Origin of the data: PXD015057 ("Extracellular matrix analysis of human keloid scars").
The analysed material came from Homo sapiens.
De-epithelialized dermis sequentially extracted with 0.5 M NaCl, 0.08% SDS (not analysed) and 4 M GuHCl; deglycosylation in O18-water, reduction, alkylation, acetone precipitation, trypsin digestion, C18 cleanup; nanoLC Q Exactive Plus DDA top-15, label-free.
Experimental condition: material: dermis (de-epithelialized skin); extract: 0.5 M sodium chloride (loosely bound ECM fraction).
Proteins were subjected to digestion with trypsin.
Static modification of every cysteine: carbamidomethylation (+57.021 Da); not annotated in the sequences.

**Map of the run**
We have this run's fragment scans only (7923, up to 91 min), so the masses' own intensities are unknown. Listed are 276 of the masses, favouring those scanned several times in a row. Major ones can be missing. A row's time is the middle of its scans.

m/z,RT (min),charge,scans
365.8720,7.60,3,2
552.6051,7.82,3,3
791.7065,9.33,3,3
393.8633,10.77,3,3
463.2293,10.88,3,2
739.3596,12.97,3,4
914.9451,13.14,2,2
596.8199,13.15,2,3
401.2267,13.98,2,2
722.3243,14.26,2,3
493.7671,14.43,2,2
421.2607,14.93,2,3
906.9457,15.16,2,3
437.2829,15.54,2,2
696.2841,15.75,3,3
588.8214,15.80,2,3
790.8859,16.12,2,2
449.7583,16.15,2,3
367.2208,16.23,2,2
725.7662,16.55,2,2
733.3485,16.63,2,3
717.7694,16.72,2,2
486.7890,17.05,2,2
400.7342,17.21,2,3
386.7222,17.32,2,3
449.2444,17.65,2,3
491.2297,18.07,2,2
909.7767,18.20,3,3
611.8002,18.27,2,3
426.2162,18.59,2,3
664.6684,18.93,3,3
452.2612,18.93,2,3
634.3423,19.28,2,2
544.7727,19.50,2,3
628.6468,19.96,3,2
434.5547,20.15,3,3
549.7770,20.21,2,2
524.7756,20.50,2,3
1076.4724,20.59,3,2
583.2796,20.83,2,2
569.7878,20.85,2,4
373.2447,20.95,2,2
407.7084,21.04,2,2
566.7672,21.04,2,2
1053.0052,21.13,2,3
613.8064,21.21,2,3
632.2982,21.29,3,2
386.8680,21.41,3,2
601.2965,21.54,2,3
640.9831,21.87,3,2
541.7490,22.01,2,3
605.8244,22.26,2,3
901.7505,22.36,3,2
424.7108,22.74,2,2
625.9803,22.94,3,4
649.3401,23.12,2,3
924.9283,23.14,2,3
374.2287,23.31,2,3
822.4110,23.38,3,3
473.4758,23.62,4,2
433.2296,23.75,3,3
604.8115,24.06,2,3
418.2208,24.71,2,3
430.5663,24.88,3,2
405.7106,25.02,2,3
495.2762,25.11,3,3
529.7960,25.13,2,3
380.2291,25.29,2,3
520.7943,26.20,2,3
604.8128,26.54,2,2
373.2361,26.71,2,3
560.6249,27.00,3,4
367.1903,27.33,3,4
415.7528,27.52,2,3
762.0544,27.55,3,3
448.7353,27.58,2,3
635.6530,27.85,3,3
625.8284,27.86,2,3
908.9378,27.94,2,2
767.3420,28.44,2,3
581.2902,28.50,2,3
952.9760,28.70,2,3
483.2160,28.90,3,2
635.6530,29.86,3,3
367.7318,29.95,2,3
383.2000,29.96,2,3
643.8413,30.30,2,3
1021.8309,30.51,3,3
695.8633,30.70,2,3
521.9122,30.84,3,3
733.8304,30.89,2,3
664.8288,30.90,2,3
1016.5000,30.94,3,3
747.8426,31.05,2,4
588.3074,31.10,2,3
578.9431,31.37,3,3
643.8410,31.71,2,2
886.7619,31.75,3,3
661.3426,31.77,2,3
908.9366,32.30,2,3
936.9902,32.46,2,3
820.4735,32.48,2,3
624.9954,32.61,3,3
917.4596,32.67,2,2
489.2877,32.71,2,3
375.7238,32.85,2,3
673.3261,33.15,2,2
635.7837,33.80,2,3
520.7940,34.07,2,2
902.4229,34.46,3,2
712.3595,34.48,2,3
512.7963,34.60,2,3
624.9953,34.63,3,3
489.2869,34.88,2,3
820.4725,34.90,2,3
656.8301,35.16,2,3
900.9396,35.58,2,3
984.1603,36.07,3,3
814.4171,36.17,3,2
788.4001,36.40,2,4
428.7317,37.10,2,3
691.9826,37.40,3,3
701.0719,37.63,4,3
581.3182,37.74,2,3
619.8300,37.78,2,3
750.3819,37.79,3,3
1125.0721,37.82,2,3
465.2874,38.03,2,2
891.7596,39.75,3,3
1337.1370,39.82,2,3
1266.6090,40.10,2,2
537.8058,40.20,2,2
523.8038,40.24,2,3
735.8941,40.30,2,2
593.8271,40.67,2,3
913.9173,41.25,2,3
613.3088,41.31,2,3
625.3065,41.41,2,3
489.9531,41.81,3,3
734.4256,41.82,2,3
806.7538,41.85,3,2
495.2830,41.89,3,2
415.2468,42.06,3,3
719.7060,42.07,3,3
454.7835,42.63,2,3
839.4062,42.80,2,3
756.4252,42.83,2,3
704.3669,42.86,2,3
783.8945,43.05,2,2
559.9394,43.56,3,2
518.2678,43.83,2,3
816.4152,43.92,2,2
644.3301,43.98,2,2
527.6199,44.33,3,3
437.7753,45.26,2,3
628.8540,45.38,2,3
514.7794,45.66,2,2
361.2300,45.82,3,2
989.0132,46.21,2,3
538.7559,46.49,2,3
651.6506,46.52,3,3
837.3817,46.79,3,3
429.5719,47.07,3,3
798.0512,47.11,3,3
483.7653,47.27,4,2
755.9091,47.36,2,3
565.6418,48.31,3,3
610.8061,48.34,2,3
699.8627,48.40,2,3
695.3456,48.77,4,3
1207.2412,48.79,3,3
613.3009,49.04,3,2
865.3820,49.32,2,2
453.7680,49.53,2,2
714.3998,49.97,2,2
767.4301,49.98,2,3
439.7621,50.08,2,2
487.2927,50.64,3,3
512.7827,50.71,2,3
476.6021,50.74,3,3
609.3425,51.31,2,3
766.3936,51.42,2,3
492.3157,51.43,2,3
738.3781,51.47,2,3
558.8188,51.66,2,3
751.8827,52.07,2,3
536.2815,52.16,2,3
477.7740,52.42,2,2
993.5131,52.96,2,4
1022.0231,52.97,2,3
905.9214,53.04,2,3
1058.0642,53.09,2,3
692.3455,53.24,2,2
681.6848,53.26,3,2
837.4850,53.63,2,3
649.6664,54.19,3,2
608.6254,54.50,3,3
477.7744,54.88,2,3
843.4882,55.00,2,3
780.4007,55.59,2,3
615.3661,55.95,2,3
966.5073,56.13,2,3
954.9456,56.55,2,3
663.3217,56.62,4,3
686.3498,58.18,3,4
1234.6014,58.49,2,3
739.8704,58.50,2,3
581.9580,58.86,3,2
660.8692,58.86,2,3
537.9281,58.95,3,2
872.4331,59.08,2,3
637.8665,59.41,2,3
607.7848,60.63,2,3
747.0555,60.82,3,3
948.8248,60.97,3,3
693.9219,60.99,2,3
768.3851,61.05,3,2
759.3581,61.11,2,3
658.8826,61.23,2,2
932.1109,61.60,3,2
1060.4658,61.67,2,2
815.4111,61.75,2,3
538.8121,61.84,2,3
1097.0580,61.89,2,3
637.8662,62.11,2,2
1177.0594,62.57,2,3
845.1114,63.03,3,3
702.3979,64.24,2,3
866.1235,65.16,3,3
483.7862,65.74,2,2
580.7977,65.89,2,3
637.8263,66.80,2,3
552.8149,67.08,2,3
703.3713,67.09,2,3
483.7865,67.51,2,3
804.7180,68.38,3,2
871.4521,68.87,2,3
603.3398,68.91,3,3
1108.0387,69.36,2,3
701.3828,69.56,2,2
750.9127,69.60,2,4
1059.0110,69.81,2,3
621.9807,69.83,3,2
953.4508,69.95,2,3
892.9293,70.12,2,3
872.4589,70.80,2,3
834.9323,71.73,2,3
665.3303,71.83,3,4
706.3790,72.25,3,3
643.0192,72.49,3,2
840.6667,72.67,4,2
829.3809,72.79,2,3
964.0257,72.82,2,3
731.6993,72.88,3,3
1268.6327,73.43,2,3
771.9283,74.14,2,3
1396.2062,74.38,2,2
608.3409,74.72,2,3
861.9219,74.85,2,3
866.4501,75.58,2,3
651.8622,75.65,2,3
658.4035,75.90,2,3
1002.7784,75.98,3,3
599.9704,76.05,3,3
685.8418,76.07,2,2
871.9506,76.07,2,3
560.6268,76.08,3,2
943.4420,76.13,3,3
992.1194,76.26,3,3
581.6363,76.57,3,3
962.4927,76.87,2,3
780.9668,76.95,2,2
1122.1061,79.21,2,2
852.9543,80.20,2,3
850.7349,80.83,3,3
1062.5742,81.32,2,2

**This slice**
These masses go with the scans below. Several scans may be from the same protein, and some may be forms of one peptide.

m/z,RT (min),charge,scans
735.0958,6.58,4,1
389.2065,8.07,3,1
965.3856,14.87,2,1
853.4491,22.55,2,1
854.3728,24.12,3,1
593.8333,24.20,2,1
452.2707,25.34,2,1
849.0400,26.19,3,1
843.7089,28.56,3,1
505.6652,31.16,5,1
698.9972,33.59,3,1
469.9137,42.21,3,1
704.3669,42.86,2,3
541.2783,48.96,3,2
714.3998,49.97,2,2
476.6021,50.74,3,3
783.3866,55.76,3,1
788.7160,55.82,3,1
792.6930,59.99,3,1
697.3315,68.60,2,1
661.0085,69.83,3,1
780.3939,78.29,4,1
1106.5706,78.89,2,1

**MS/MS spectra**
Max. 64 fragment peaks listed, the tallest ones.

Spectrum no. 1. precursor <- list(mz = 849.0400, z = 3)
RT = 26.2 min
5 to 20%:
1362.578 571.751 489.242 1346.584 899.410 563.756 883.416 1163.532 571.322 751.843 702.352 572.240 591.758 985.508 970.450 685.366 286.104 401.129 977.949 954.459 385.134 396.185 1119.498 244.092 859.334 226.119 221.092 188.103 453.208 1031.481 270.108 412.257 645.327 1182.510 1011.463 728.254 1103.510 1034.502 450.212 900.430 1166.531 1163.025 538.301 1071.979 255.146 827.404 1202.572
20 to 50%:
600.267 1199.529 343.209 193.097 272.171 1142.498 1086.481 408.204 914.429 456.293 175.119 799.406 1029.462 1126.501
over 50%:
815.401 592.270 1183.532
Fragment matches: 175.119 = y1 +R, 272.171 = y2 +P, 343.209 = y3 +A, 456.293 = y4 +I, 571.322 = y5 +D, 685.366 = y6 +N, 799.406 = y7 +N, 914.429 = y8 +D, 1029.462 = y9 +D, 1086.481 = y10 +G, 1199.529 = y11 +P(ox), 600.267 = y11++, 1163.025 = y23++, 221.092 = b2 +GY, 1103.510 = b11, 1346.584 = b14 +AGD, 255.146 = y2-NH3, 1182.510 = y11-NH3, 591.758 = y11-NH3++, 450.212 = b9-H2O++, 193.097 = a2, 244.092 = int. AGD, 286.104 = int. GDP(ox), 401.129 = int. DP(ox)GD, 1163.532 = y23++ iso1
Peptide candidates:
1. GYPGLKGDEGEAGDP(ox)GDDNNDIAPR: toss-up, 45%
2. GYP(ox)GLKGDEGEAGDPGDDNNDIAPR: long shot, 20%

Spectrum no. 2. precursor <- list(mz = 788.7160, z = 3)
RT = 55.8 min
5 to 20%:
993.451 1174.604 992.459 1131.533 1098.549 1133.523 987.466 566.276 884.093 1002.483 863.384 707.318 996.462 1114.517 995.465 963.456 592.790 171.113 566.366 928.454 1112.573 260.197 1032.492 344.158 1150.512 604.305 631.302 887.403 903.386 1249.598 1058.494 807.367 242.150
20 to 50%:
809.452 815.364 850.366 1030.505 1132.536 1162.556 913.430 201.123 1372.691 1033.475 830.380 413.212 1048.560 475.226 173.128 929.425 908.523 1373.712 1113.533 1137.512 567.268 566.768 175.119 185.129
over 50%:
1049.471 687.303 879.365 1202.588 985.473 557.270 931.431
Fragment matches: 413.212 = y3 +HEK, 707.318 = y5 +M(ox)F, 879.365 = y7 +GD, 992.459 = y8 +I, 1049.471 = y9 +G, 1162.556 = y10 +I, 185.129 = b2 +AL, 830.380 = b7, 931.431 = b8 +T, 1030.505 = b9 +V, 1131.533 = b10 +T, 566.276 = b10++, 1202.588 = b11 +A, 1372.691 = b13 +IG, 815.364 = y7-CH4SO, 928.454 = y8-CH4SO, 985.473 = y9-CH4SO, 913.430 = b8-H2O, 1113.533 = b10-H2O, 1114.517 = b10-NH3, 557.270 = b10-H2O++, 592.790 = b11-H2O++, 171.113 = int. IG, 173.128 = int. VT-CO, 201.123 = int. VT, 242.150 = int. AIG
Peptide candidates:
1. ALCDRDVTVTAIGIGDM(ox)FHEK: near certain, 99%

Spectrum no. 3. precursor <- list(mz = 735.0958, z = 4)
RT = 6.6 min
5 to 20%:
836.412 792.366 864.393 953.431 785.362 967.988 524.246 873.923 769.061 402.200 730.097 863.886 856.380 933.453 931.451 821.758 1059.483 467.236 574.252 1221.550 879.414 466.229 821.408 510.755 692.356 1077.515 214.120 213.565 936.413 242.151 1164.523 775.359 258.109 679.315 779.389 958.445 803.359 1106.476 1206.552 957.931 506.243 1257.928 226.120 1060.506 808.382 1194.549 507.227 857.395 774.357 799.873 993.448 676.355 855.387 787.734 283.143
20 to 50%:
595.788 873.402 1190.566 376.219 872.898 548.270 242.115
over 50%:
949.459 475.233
Fragment matches: 779.389 = b7, 949.459 = b9 +P(ox)G, 475.233 = b9++, 510.755 = b10++ +A, 931.451 = b19++, 803.359 = y7-NH3, 1059.483 = y10-NH3, 466.229 = b9-H2O++, 242.115 = int. P(ox)GA, 283.143 = int. PGQ
Peptide candidates:
1. HLEGRGEP(ox)GAVGQMGSPGQQGASTQGLWE: long shot, 35%

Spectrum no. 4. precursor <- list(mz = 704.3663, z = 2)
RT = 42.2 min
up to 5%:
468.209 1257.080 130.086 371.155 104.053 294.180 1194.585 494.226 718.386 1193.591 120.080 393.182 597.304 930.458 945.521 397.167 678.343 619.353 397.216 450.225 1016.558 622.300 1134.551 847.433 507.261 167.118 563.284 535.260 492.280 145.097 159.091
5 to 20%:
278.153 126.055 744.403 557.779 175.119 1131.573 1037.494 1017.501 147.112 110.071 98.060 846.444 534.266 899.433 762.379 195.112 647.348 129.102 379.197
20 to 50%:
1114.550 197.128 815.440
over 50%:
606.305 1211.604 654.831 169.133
Fragment matches: 175.119 = y1 +R, 534.266 = y4 +PFD, 647.348 = y5 +L, 744.403 = y6 +P, 815.440 = y7 +A, 930.458 = y8 +D, 1017.501 = y9 +S, 1114.550 = y10 +P, 557.779 = y10++, 1211.604 = y11 +P, 606.305 = y11++, 654.831 = y12++ +P, 197.128 = b2 +VP, 294.180 = b3 +P, 1193.591 = y11-H2O, 1194.585 = y11-NH3, 597.304 = y11-H2O++, 169.133 = a2, 167.118 = int. PP-CO, 195.112 = int. PP, 371.155 = int. PSDA, 379.197 = int. PPPS, 468.209 = int. PPSDA, 494.226 = int. PPPSD, 120.080 = F immonium
Peptide candidates:
1. VPPPSDAPLPFDR: near certain, 99%

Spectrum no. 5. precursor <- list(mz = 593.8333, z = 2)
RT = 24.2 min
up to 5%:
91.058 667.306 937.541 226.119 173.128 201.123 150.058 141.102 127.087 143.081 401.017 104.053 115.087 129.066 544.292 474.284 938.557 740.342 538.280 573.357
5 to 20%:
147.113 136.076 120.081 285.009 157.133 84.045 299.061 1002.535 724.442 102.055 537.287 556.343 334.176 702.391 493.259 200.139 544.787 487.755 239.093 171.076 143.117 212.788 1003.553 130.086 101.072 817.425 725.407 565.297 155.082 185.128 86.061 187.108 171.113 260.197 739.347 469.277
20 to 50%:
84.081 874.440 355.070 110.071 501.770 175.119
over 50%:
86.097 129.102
Fragment matches: 175.119 = y1 +R, 474.284 = y3 +WL, 702.391 = y5 +EV, 817.425 = y6 +D, 874.440 = y7 +G, 1002.535 = y8 +K, 501.770 = y8++, 537.287 = y9++ +A, 185.128 = b2 +LA, 493.259 = y8-NH3++, 157.133 = a2, 84.045 = E-H2O immonium, 84.081 = K-NH3 immonium, 86.097 = L/I immonium, 102.055 = E immonium
Peptide candidates:
1. LAKGDEVWLR: near certain, 99%

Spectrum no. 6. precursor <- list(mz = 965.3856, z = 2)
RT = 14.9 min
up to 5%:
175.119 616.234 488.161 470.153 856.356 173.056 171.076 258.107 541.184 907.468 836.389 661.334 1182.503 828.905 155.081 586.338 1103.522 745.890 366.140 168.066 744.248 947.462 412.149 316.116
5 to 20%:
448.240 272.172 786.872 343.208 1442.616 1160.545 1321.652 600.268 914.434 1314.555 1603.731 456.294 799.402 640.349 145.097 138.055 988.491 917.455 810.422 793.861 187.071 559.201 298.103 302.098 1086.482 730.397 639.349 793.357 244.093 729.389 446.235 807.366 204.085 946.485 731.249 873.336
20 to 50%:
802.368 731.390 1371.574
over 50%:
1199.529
Fragment matches: 175.119 = y1 +R, 272.172 = y2 +P, 343.208 = y3 +A, 456.294 = y4 +I, 799.402 = y7 +NND, 914.434 = y8 +D, 1086.482 = y10 +GD, 1199.529 = y11 +P(ox), 600.268 = y11++, 1314.555 = y12 +D, 1371.574 = y13 +G, 1442.616 = y14 +A, 173.056 = b2 +GD, 302.098 = b3 +E, 488.161 = b5 +GE, 559.201 = b6 +A, 731.249 = b8 +GD, 1182.503 = y11-NH3, 470.153 = b5-H2O, 541.184 = b6-H2O, 171.076 = int. P(ox)G, 187.071 = int. EG, 244.093 = int. AGD, 258.107 = int. GEA, 298.103 = int. EGE-H2O, 316.116 = int. EGE
Peptide candidates:
1. GDEGEAGDP(ox)GDDNNDIAPR: very likely, 90%

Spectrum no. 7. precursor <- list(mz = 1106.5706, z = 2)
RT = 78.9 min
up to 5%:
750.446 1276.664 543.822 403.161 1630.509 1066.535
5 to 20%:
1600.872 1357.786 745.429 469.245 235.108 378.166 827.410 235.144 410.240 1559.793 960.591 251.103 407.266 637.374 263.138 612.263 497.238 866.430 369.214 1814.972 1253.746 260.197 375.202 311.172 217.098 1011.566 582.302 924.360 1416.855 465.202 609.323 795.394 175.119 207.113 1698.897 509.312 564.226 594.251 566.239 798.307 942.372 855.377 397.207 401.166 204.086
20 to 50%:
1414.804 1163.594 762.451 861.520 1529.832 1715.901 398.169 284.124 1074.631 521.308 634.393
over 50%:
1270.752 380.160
Fragment matches: 260.197 = y2 +LK, 407.266 = y3 +F, 521.308 = y4 +N, 634.393 = y5 +L, 762.451 = y6 +Q, 861.520 = y7 +V, 960.591 = y8 +V, 1074.631 = y9 +N, 1270.752 = y11 +PV, 1357.786 = y12 +S, 1414.804 = y13 +G, 1529.832 = y14 +D, 1600.872 = y15 +A, 1715.901 = y16 +D, 1814.972 = y17 +V, 235.108 = b2 +FS, 398.169 = b3 +Y, 497.238 = b4 +V, 612.263 = b5 +D, 745.429 = y6-NH3, 217.098 = b2-H2O, 380.160 = b3-H2O, 594.251 = b5-H2O, 207.113 = a2, 469.245 = a4, 235.144 = int. YV-CO, 251.103 = int. SY, 263.138 = int. YV, 311.172 = int. PVN, 375.202 = int. LNF, 378.166 = int. YVD, 401.166 = int. VDAD, 410.240 = int. PVNV, 465.202 = int. SYVD, 509.312 = int. PVNVV
Peptide candidates:
1. FSYVDADGSPVNVVQLNFLK: near certain, 99%

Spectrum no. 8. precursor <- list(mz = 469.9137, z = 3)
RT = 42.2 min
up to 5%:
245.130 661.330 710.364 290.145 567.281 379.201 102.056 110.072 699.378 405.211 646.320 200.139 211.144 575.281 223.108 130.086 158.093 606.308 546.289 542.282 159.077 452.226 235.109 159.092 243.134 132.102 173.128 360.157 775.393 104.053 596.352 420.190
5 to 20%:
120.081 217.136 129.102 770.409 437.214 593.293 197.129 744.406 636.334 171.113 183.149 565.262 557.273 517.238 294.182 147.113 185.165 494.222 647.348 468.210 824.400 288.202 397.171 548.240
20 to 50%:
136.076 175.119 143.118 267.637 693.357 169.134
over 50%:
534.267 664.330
The same neutral mass as scan 4, at another charge and at about the same time. The peaks in common include that scan's b2, b3, y1, y4, y5, y6 and y11++.
Fragment matches: 175.119 = y1 +R, 290.145 = y2 +D, 437.214 = y3 +F, 534.267 = y4 +P, 267.637 = y4++, 647.348 = y5 +L, 744.406 = y6 +P, 606.308 = y11++, 197.129 = b2 +VP, 294.182 = b3 +P, 593.293 = b6 +PSD, 664.330 = b7 +A, 158.093 = y1-NH3, 420.190 = y3-NH3, 517.238 = y4-NH3, 575.281 = b6-H2O, 646.320 = b7-H2O, 169.134 = a2, 636.334 = a7, 183.149 = int. PL-CO, 211.144 = int. PL, 245.130 = int. PF, 360.157 = int. PFD, 379.201 = int. PPPS, 397.171 = int. PPSD, 468.210 = int. PPSDA, 494.222 = int. PPPSD, 565.262 = int. PPPSDA, 120.081 = F immonium
Peptide candidates:
1. VPPPSDAPLPFDR: near certain, 99%

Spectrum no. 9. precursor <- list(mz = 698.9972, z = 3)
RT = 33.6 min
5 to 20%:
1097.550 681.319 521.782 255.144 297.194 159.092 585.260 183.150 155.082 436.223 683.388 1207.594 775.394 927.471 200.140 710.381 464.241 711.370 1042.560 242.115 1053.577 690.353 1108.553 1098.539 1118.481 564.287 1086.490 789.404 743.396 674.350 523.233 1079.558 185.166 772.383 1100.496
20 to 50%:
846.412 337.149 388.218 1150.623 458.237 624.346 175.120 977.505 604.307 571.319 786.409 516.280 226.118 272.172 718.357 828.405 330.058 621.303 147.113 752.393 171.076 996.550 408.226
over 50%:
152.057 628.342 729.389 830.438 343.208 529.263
Fragment matches: 175.120 = y1 +R, 272.172 = y2 +P, 343.208 = y3 +A, 458.237 = y4 +D, 571.319 = y5 +L, 628.342 = y6 +G, 729.389 = y7 +T, 830.438 = y8 +T, 977.505 = y9 +F, 1207.594 = y11 +ET, 604.307 = y11++, 752.393 = y14++ +PAK, 1118.481 = b11, 255.144 = y2-NH3, 743.396 = y14-H2O++, 297.194 = int. PAK, 674.350 = int. PAKETF
Peptide candidates:
1. GDMSSNPAKETFTTGLDAPR: near certain, 99%

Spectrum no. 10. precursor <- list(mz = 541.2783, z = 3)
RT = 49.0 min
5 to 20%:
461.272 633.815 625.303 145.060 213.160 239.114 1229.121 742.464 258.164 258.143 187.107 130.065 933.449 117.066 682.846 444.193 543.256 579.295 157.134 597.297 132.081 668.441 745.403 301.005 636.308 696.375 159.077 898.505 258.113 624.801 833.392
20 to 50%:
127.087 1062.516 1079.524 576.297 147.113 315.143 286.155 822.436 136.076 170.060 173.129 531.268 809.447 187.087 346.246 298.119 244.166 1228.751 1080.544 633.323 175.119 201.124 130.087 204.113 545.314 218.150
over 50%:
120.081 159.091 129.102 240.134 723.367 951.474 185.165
Fragment matches: 147.113 = y1 +K, 218.150 = y2 +A, 346.246 = y3 +K, 461.272 = y4 +D, 576.297 = y5 +D, 723.367 = y6 +F, 822.436 = y7 +V, 951.474 = y8 +E, 1079.524 = y9 +Q, 682.846 = y11++ +VW, 145.060 = b2 +GS, 258.143 = b3 +I, 129.102 = y1-H2O, 130.087 = y1-NH3, 201.124 = y2-NH3, 1062.516 = y9-NH3, 531.268 = y9-H2O++, 624.801 = y10-NH3++, 240.134 = b3-H2O, 117.066 = a2, 185.165 = int. IV-CO, 213.160 = int. IV, 286.155 = int. VW, 315.143 = int. WQ, 543.256 = int. VWQE, 120.081 = F immonium, 159.091 = W immonium
Peptide candidates:
1. GSIVWQEVFDDKAK: near certain, 99%

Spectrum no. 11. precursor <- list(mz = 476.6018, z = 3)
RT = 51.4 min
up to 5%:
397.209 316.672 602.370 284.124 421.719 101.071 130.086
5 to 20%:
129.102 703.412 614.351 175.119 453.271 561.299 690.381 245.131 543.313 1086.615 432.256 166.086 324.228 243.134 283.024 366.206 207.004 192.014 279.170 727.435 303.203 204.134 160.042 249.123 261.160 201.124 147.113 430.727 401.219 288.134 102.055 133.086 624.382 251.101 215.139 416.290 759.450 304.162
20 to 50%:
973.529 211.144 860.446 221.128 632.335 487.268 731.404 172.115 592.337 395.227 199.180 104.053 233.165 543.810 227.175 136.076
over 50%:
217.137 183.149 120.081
Fragment matches: 175.119 = y1 +R, 304.162 = y2 +E, 432.256 = y3 +K, 561.299 = y4 +E, 632.335 = y5 +A, 316.672 = y5++, 731.404 = y6 +V, 366.206 = y6++, 860.446 = y7 +E, 430.727 = y7++, 973.529 = y8 +L, 487.268 = y8++, 1086.615 = y9 +L, 543.810 = y9++, 592.337 = y10++ +P, 395.227 = y10+++, 245.131 = b2 +ML, 421.719 = y7-H2O++, 217.137 = a2, 183.149 = int. LP-CO, 199.180 = int. LL-CO, 211.144 = int. LP, 215.139 = int. LE-CO, 227.175 = int. LL, 243.134 = int. LE, 324.228 = int. LPL, 453.271 = int. PLLE, 102.055 = E immonium, 104.053 = M immonium
Peptide candidates:
1. MLPLLEVAEKER: near certain, 99%

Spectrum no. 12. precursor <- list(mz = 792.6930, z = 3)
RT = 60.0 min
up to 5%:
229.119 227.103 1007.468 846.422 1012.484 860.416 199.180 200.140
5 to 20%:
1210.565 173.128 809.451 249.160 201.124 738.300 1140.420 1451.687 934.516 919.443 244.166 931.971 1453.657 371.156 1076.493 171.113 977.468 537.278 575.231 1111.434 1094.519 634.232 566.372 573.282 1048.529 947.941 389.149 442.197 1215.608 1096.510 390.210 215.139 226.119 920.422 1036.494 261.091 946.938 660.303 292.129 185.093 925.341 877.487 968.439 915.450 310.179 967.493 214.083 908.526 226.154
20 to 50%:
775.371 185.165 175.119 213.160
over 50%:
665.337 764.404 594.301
Fragment matches: 175.119 = y1 +R, 390.210 = y3 +QS, 537.278 = y4 +F, 594.301 = y5 +G, 665.337 = y6 +A, 764.404 = y7 +V, 877.487 = y8 +L, 934.516 = y9 +G, 389.149 = b4, 575.231 = b5 +W, 738.300 = b6 +Y, 573.282 = y11-NH3++, 171.113 = int. GL, 185.165 = int. LV-CO, 213.160 = int. LV, 261.091 = int. ME, 292.129 = int. YQ
Peptide candidates:
1. AGMEWYQTCSNNGLVAGFQSR: very likely, 90%

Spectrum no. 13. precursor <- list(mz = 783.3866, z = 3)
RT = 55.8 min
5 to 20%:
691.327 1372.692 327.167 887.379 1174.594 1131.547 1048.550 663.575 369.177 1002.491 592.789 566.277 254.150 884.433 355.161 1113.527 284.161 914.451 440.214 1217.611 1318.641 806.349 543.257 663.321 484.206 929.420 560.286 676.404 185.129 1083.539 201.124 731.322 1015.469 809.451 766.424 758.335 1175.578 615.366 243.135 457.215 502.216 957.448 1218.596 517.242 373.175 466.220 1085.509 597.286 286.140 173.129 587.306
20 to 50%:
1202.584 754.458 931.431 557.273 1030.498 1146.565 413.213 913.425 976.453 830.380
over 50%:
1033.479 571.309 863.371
Against scan 2, this peptide measures about 15.99 Da lighter. Recurring here: scan 2's b7, b8, b9, b10, b10++, b11, b13 and y3. Moved by the same mass: scan 2's y5 to 691.327, y7 to 863.371, y8 to 976.453, y9 to 1033.479, y10 to 1146.565.
Fragment matches: 413.213 = y3 +HEK, 560.286 = y4 +F, 691.327 = y5 +M, 806.349 = y6 +D, 863.371 = y7 +G, 976.453 = y8 +I, 1033.479 = y9 +G, 517.242 = y9++, 1146.565 = y10 +I, 1217.611 = y11 +A, 1318.641 = y12 +T, 1002.491 = y18++, 185.129 = b2 +AL, 731.322 = b6, 830.380 = b7 +V, 931.431 = b8 +T, 466.220 = b8++, 1030.498 = b9 +V, 1131.547 = b10 +T, 566.277 = b10++, 1202.584 = b11 +A, 1372.692 = b13 +IG, 543.257 = y4-NH3, 1015.469 = y9-H2O, 913.425 = b8-H2O, 457.215 = b8-H2O++, 1113.527 = b10-H2O, 557.273 = b10-H2O++, 592.789 = b11-H2O++, 1174.594 = a11, 173.129 = int. VT-CO, 201.124 = int. VT, 286.140 = int. IGD
Peptide candidates:
1. ALCDRDVTVTAIGIGDMFHEK: near certain, 99%

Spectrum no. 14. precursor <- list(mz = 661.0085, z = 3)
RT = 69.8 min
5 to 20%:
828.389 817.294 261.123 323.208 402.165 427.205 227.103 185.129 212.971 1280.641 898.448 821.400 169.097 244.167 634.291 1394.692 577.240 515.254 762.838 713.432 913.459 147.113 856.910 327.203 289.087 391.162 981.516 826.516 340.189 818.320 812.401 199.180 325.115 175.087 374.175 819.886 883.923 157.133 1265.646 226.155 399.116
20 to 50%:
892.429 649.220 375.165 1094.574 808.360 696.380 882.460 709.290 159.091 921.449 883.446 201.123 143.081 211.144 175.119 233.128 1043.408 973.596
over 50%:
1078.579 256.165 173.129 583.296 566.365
Fragment matches: 175.119 = y1 +R, 427.205 = y3 +HD, 583.296 = y5 +GV, 696.380 = y6 +L, 882.460 = y7 +W, 981.516 = y8 +V, 1078.579 = y9 +P, 1280.641 = y10 +W(ox), 1394.692 = y11 +N, 143.081 = b2 +AA, 256.165 = b3 +L, 327.203 = b4 +A, 375.165 = int. PYN, 577.240 = int. PYNW(ox), 159.091 = W immonium
Peptide candidates:
1. AALAPYNW(ox)PVWLGVHDR: long shot, 35%
2. AALAPYNWP(ox)VWLGVHDR: long shot, 35%

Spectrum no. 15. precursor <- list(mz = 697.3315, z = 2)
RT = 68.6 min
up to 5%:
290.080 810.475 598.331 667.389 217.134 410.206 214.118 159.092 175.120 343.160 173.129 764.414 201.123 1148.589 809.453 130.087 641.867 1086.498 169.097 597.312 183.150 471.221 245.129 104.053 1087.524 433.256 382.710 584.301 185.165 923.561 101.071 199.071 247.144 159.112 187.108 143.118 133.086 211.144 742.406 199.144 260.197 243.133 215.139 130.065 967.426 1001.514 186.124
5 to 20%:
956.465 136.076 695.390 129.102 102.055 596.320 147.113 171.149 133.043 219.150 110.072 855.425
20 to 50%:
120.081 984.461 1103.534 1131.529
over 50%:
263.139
Fragment matches: 263.139 = y2 +PF, 410.206 = y3 +F, 433.256 = b3 +RLY, 596.320 = b4 +Y, 695.390 = b5 +V, 855.425 = b6 +C, 984.461 = b7 +E, 1131.529 = b8 +F, 245.129 = y2-H2O, 967.426 = b7-NH3, 667.389 = a5, 956.465 = a7, 1103.534 = a8, 290.080 = int. CE, 102.055 = E immonium, 120.081 = F immonium, 133.043 = C(cam) immonium, 136.076 = Y immonium
Peptide candidates:
1. RLYYVCEFPF: near certain, 99%

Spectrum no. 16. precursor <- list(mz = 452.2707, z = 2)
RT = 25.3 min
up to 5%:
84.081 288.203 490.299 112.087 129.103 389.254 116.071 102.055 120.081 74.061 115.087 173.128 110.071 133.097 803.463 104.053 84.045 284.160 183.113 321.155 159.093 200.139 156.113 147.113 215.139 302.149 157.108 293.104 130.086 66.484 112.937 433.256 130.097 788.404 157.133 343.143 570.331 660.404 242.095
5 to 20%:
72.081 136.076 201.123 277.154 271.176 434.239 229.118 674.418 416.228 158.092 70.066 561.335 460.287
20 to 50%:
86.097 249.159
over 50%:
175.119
Fragment matches: 175.119 = y1 +R, 288.203 = y2 +L, 389.254 = y3 +T, 460.287 = y4 +A, 561.335 = y5 +T, 157.108 = y1-H2O, 158.092 = y1-NH3, 271.176 = y2-NH3, 215.139 = int. TL, 72.081 = V immonium, 74.061 = T immonium, 84.081 = K-NH3 immonium, 86.097 = L/I immonium, 112.087 = R-NH3 immonium
Peptide candidates:
1. KVDTATLR: likely, 80%

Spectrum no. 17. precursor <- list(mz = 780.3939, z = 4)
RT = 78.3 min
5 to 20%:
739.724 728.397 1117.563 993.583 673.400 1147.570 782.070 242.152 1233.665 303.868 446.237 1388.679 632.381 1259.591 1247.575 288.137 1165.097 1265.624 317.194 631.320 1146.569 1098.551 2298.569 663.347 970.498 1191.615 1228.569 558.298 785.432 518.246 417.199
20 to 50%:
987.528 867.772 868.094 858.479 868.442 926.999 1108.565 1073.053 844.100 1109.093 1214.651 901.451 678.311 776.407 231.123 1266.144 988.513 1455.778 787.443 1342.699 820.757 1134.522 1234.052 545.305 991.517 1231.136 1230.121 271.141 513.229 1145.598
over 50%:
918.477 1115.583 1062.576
Fragment matches: 317.194 = y3 +AAR, 446.237 = y4 +E, 545.305 = y5 +V, 673.400 = y6 +K, 787.443 = y7 +N, 858.479 = y8 +A, 987.528 = y9 +E, 1115.583 = y10 +Q, 558.298 = y10++, 1214.651 = y11 +V, 1342.699 = y12 +Q, 1455.778 = y13 +I, 728.397 = y13++, 926.999 = y16++ +HFI, 991.517 = y17++ +E, 1073.053 = y18++ +Y, 1108.565 = y19++ +A, 782.070 = y20+++ +Q, 1230.121 = y21++ +D, 1265.624 = y22++ +A, 844.100 = y22+++, 867.772 = y23+++ +A, 901.451 = y24+++ +T, 970.498 = y9-NH3, 1098.551 = y10-NH3, 663.347 = y12-NH3++, 918.477 = y16-NH3++, 242.152 = int. IQ, 288.137 = int. WT
Peptide candidates:
1. LN(deam)WTAADQAYEHFIIQVQEANKVEAAR at M+2: toss-up, 50%
2. LNWTAADQAYEHFIIQVQEANKVEAAR at M+3: long shot, 35%

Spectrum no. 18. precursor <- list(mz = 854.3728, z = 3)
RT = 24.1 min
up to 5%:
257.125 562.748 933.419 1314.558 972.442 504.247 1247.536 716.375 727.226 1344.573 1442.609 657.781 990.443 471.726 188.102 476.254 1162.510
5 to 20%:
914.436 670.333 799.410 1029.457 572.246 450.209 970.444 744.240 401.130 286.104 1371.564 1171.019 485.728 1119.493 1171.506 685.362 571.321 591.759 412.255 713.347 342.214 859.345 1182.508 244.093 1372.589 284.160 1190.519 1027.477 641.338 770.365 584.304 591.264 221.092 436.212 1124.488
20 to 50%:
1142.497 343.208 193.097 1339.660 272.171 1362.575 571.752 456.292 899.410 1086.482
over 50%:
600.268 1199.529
Compared with scan 6, the neutral mass is about 631.34 Da heavier. Shared peaks include scan 6's y7, y8, y10, y11, y11++, y12, y13 and y14. Moved by the same mass: that scan's b3 to 933.419 (b9 here), b5 to 1119.493 (b11 here), b6 to 1190.519 (b12 here), b8 to 1362.575 (b14 here).
Fragment matches: 272.171 = y2 +PR, 343.208 = y3 +A, 456.292 = y4 +I, 571.321 = y5 +D, 685.362 = y6 +N, 799.410 = y7 +N, 914.436 = y8 +D, 1029.457 = y9 +D, 1086.482 = y10 +G, 1199.529 = y11 +P(ox), 600.268 = y11++, 1314.558 = y12 +D, 657.781 = y12++, 1371.564 = y13 +G, 1442.609 = y14 +A, 1171.019 = y23++, 221.092 = b2 +GY, 504.247 = b5 +P(ox)GL, 933.419 = b9, 990.443 = b10 +G, 1119.493 = b11 +E, 1190.519 = b12 +A, 1247.536 = b13 +G, 1362.575 = b14 +D, 1182.508 = y11-NH3, 591.264 = y11-H2O++, 591.759 = y11-NH3++, 1162.510 = y23-NH3++, 972.442 = b10-H2O, 1344.573 = b14-H2O, 193.097 = a2, 476.254 = a5, 244.093 = int. AGD, 284.160 = int. P(ox)GL, 286.104 = int. GDP(ox), 401.130 = int. DP(ox)GD, 412.255 = int. P(ox)GLK, 584.304 = int. P(ox)GLKGD
Peptide candidates:
1. GYP(ox)GLKGDEGEAGDP(ox)GDDNNDIAPR: likely, 70%

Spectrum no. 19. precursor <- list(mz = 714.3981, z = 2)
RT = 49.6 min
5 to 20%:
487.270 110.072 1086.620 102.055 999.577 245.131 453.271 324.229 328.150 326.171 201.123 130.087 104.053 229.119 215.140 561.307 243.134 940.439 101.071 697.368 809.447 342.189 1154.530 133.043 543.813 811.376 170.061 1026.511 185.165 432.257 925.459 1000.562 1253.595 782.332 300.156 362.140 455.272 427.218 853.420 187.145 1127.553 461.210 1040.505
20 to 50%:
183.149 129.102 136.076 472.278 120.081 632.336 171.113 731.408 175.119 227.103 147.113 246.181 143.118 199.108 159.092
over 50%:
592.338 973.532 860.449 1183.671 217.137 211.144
Same neutral mass as scan 11, at another charge, but 2 min earlier. The peaks in common include that scan's y5, y6, y7, y8, y8++, y9, y9++ and y10++.
Fragment matches: 175.119 = y1 +R, 432.257 = y3 +KE, 561.307 = y4 +E, 632.336 = y5 +A, 731.408 = y6 +V, 860.449 = y7 +E, 973.532 = y8 +L, 487.270 = y8++, 1086.620 = y9 +L, 543.813 = y9++, 1183.671 = y10 +P, 592.338 = y10++, 245.131 = b2 +ML, 342.189 = b3 +P, 455.272 = b4 +L, 217.137 = a2, 143.118 = int. VA-CO, 171.113 = int. VA, 183.149 = int. LP-CO, 201.123 = int. EV-CO, 211.144 = int. LP, 215.140 = int. LE-CO, 229.119 = int. EV, 243.134 = int. LE, 300.156 = int. EVA, 324.229 = int. LPL, 453.271 = int. PLLE, 102.055 = E immonium, 104.053 = M immonium
Peptide candidates:
1. MLPLLEVAEKER: near certain, 99%

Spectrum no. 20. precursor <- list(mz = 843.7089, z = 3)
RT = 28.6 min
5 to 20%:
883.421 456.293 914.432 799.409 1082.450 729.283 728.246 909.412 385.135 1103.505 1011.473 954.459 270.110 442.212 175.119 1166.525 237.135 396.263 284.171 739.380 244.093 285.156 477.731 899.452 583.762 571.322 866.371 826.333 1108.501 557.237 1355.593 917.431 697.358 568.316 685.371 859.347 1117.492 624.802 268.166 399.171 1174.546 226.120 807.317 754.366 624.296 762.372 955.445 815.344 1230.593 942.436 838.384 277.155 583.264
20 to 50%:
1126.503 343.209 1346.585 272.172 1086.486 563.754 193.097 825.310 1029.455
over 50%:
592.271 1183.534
Compared with scan 6, this peptide measures about 599.35 Da heavier. The peaks in common include that scan's y1, y2, y3, y4, y7, y8 and y10.
Fragment matches: 175.119 = y1 +R, 272.172 = y2 +P, 343.209 = y3 +A, 456.293 = y4 +I, 571.322 = y5 +D, 685.371 = y6 +N, 799.409 = y7 +N, 914.432 = y8 +D, 1029.455 = y9 +D, 1086.486 = y10 +G, 1183.534 = y11 +P, 592.271 = y11++, 1355.593 = y13 +GD, 917.431 = b9, 1103.505 = b11 +GE, 1174.546 = b12 +A, 1346.585 = b14 +GD, 277.155 = y5-H2O++, 1166.525 = y11-NH3, 583.264 = y11-H2O++, 583.762 = y11-NH3++, 193.097 = a2, 244.093 = int. AGD, 268.166 = int. PGL, 270.110 = int. GDP, 385.135 = int. DPGD, 396.263 = int. PGLK
Peptide candidates:
1. GYPGLKGDEGEAGDPGDDNNDIAPR: near certain, 99%

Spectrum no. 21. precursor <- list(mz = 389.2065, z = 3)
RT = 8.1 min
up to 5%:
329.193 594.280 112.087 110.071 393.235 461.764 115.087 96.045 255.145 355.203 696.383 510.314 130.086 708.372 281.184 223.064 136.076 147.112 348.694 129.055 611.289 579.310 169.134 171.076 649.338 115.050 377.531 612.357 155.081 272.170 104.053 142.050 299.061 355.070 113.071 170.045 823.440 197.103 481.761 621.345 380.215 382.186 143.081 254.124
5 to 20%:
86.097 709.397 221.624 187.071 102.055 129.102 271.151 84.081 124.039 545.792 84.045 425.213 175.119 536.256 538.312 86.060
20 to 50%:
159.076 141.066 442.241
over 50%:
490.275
Fragment matches: 175.119 = y1 +R, 272.170 = y2 +P, 329.193 = y3 +G, 442.241 = y4 +P(ox), 221.624 = y4++, 709.397 = y7 +PGL, 355.203 = y7++, 461.764 = y9++ +GR, 490.275 = y10++ +G, 187.071 = b2 +GE, 611.289 = b7, 255.145 = y2-NH3, 425.213 = y4-NH3, 481.761 = y10-NH3++, 545.792 = y11-H2O++, 536.256 = b6-H2O, 159.076 = a2, 115.050 = int. GG, 143.081 = int. P(ox)G-CO, 155.081 = int. PG, 171.076 = int. P(ox)G, 271.151 = int. GGR, 84.045 = E-H2O immonium, 86.097 = L/I immonium, 102.055 = E immonium, 112.087 = R-NH3 immonium
Peptide candidates:
1. GEGGRPGLP(ox)GPR: very likely, 90%

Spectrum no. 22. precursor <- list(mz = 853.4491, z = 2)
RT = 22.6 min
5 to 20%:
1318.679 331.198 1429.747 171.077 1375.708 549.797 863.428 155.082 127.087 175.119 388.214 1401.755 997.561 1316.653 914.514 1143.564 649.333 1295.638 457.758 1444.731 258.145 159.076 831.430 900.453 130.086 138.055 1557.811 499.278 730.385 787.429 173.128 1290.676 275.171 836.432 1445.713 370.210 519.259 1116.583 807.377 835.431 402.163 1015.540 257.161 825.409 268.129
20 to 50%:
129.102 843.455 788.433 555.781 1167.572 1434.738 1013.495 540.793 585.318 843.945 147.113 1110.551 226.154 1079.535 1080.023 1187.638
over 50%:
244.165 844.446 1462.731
Fragment matches: 147.113 = y1 +K, 244.165 = y2 +P, 331.198 = y3 +S, 388.214 = y4 +G, 519.259 = y5 +M, 863.428 = y9, 730.385 = b7, 914.514 = b9 +IA, 457.758 = b9++, 1187.638 = b12 +TTA, 1318.679 = b13 +M, 1375.708 = b14 +G, 1462.731 = b15 +S, 129.102 = y1-H2O, 130.086 = y1-NH3, 226.154 = y2-H2O, 370.210 = y4-H2O, 499.278 = b10-H2O++, 549.797 = b11-H2O++, 585.318 = b12-H2O++, 1444.731 = b15-H2O, 1445.713 = b15-NH3, 1290.676 = a13, 1434.738 = a15, 844.446 = precursor-H2O++, 159.076 = int. SA, 258.145 = int. VSA
Peptide candidates:
1. RSQTVSAIATTAMGSPK: near certain, 99%

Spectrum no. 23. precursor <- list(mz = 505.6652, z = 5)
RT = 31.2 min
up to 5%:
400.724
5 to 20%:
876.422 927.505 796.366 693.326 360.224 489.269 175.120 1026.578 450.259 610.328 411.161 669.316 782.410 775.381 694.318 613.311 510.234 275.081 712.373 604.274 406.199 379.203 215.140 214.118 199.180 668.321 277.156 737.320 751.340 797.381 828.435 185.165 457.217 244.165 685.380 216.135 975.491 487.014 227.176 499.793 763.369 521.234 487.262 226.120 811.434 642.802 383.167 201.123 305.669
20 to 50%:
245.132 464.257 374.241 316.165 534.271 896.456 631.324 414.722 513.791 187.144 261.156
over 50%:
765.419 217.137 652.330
Fragment matches: 374.241 = y4, 534.271 = y5 +C, 631.324 = y6 +P, 316.165 = y6++, 775.381 = y8 +GS, 876.422 = y9 +T, 975.491 = y10 +V, 642.802 = y13++ +DGH, 693.326 = y14++ +T, 216.135 = b2 +SK, 610.328 = b6, 305.669 = b6++, 379.203 = b7++ +F, 828.435 = b8 +A, 414.722 = b8++, 927.505 = b9 +V, 464.257 = b9++, 1026.578 = b10 +V, 513.791 = b10++, 275.081 = int. CGG, 411.161 = int. TDGH
Peptide candidates:
1. SKGTVHFAVVITDGHVTGSPCGGIK: near certain, 99%

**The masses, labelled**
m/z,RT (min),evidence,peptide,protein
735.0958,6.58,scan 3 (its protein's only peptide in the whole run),HLEGRGEP(ox)GAVGQMGSPGQQGASTQGLWE (only a guess),"COL20A1, if the peptide is right (rests on one peptide)"
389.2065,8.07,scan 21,GEGGRPGLP(ox)GPR,C1QTNF5
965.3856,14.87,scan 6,GDEGEAGDP(ox)GDDNNDIAPR,COL6A1
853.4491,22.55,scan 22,RSQTVSAIATTAMGSPK,TNC
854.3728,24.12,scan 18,GYP(ox)GLKGDEGEAGDP(ox)GDDNNDIAPR (uncertain),"COL6A1, if the peptide is right"
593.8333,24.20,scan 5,LAKGDEVWLR,C1QTNF3
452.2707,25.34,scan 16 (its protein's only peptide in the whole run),KVDTATLR (uncertain),"SYNE1, if the peptide is right (rests on one peptide)"
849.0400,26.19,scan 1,GYPGLKGDEGEAGDP(ox)GDDNNDIAPR (only a guess),"COL6A1, if the peptide is right"
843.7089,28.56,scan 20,GYPGLKGDEGEAGDPGDDNNDIAPR,COL6A1
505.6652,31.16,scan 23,SKGTVHFAVVITDGHVTGSPCGGIK,COL6A2
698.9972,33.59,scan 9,GDMSSNPAKETFTTGLDAPR,TNC
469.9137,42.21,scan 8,VPPPSDAPLPFDR,C1QTNF5
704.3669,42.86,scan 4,VPPPSDAPLPFDR,C1QTNF5
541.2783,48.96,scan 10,GSIVWQEVFDDKAK,HEXB
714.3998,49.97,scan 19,MLPLLEVAEKER,OLFML3
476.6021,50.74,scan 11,MLPLLEVAEKER,OLFML3
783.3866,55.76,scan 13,ALCDRDVTVTAIGIGDMFHEK,COL6A2
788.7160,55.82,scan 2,ALCDRDVTVTAIGIGDM(ox)FHEK,COL6A2
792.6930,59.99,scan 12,AGMEWYQTCSNNGLVAGFQSR,DPT
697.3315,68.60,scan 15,RLYYVCEFPF,CLEC11A
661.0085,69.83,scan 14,AALAPYNW(ox)PVWLGVHDR (only a guess),"CLEC11A, if the peptide is right"
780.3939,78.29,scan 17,LN(deam)WTAADQAYEHFIIQVQEANKVEAAR at M+2 (uncertain),TNC
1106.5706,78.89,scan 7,FSYVDADGSPVNVVQLNFLK,COL5A3

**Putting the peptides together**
- Scans 2, 13 and 23: 2 peptides of Collagen alpha-2(VI) chain (COL6A2, P12110). These scans cover residues 150-174 and 746-766 of its 1019 residues.
- Scans 4, 8 and 21: 2 peptides of Complement C1q tumor necrosis factor-related protein 5 (C1QTNF5, Q9BXJ0). These scans cover residues 66-77 and 115-127 of its 243 residues.
- Scans 6 and 20: 2 peptides of Collagen alpha-1(VI) chain (COL6A1, P12109). These scans cover residues 541-565 of its 1028 residues. Scans 1 and 18 may belong here too.
- Scans 9, 17 and 22: 3 peptides of Tenascin (TNC, P24821). These scans cover residues 878-897, 1092-1118 and 1698-1714 of its 2201 residues.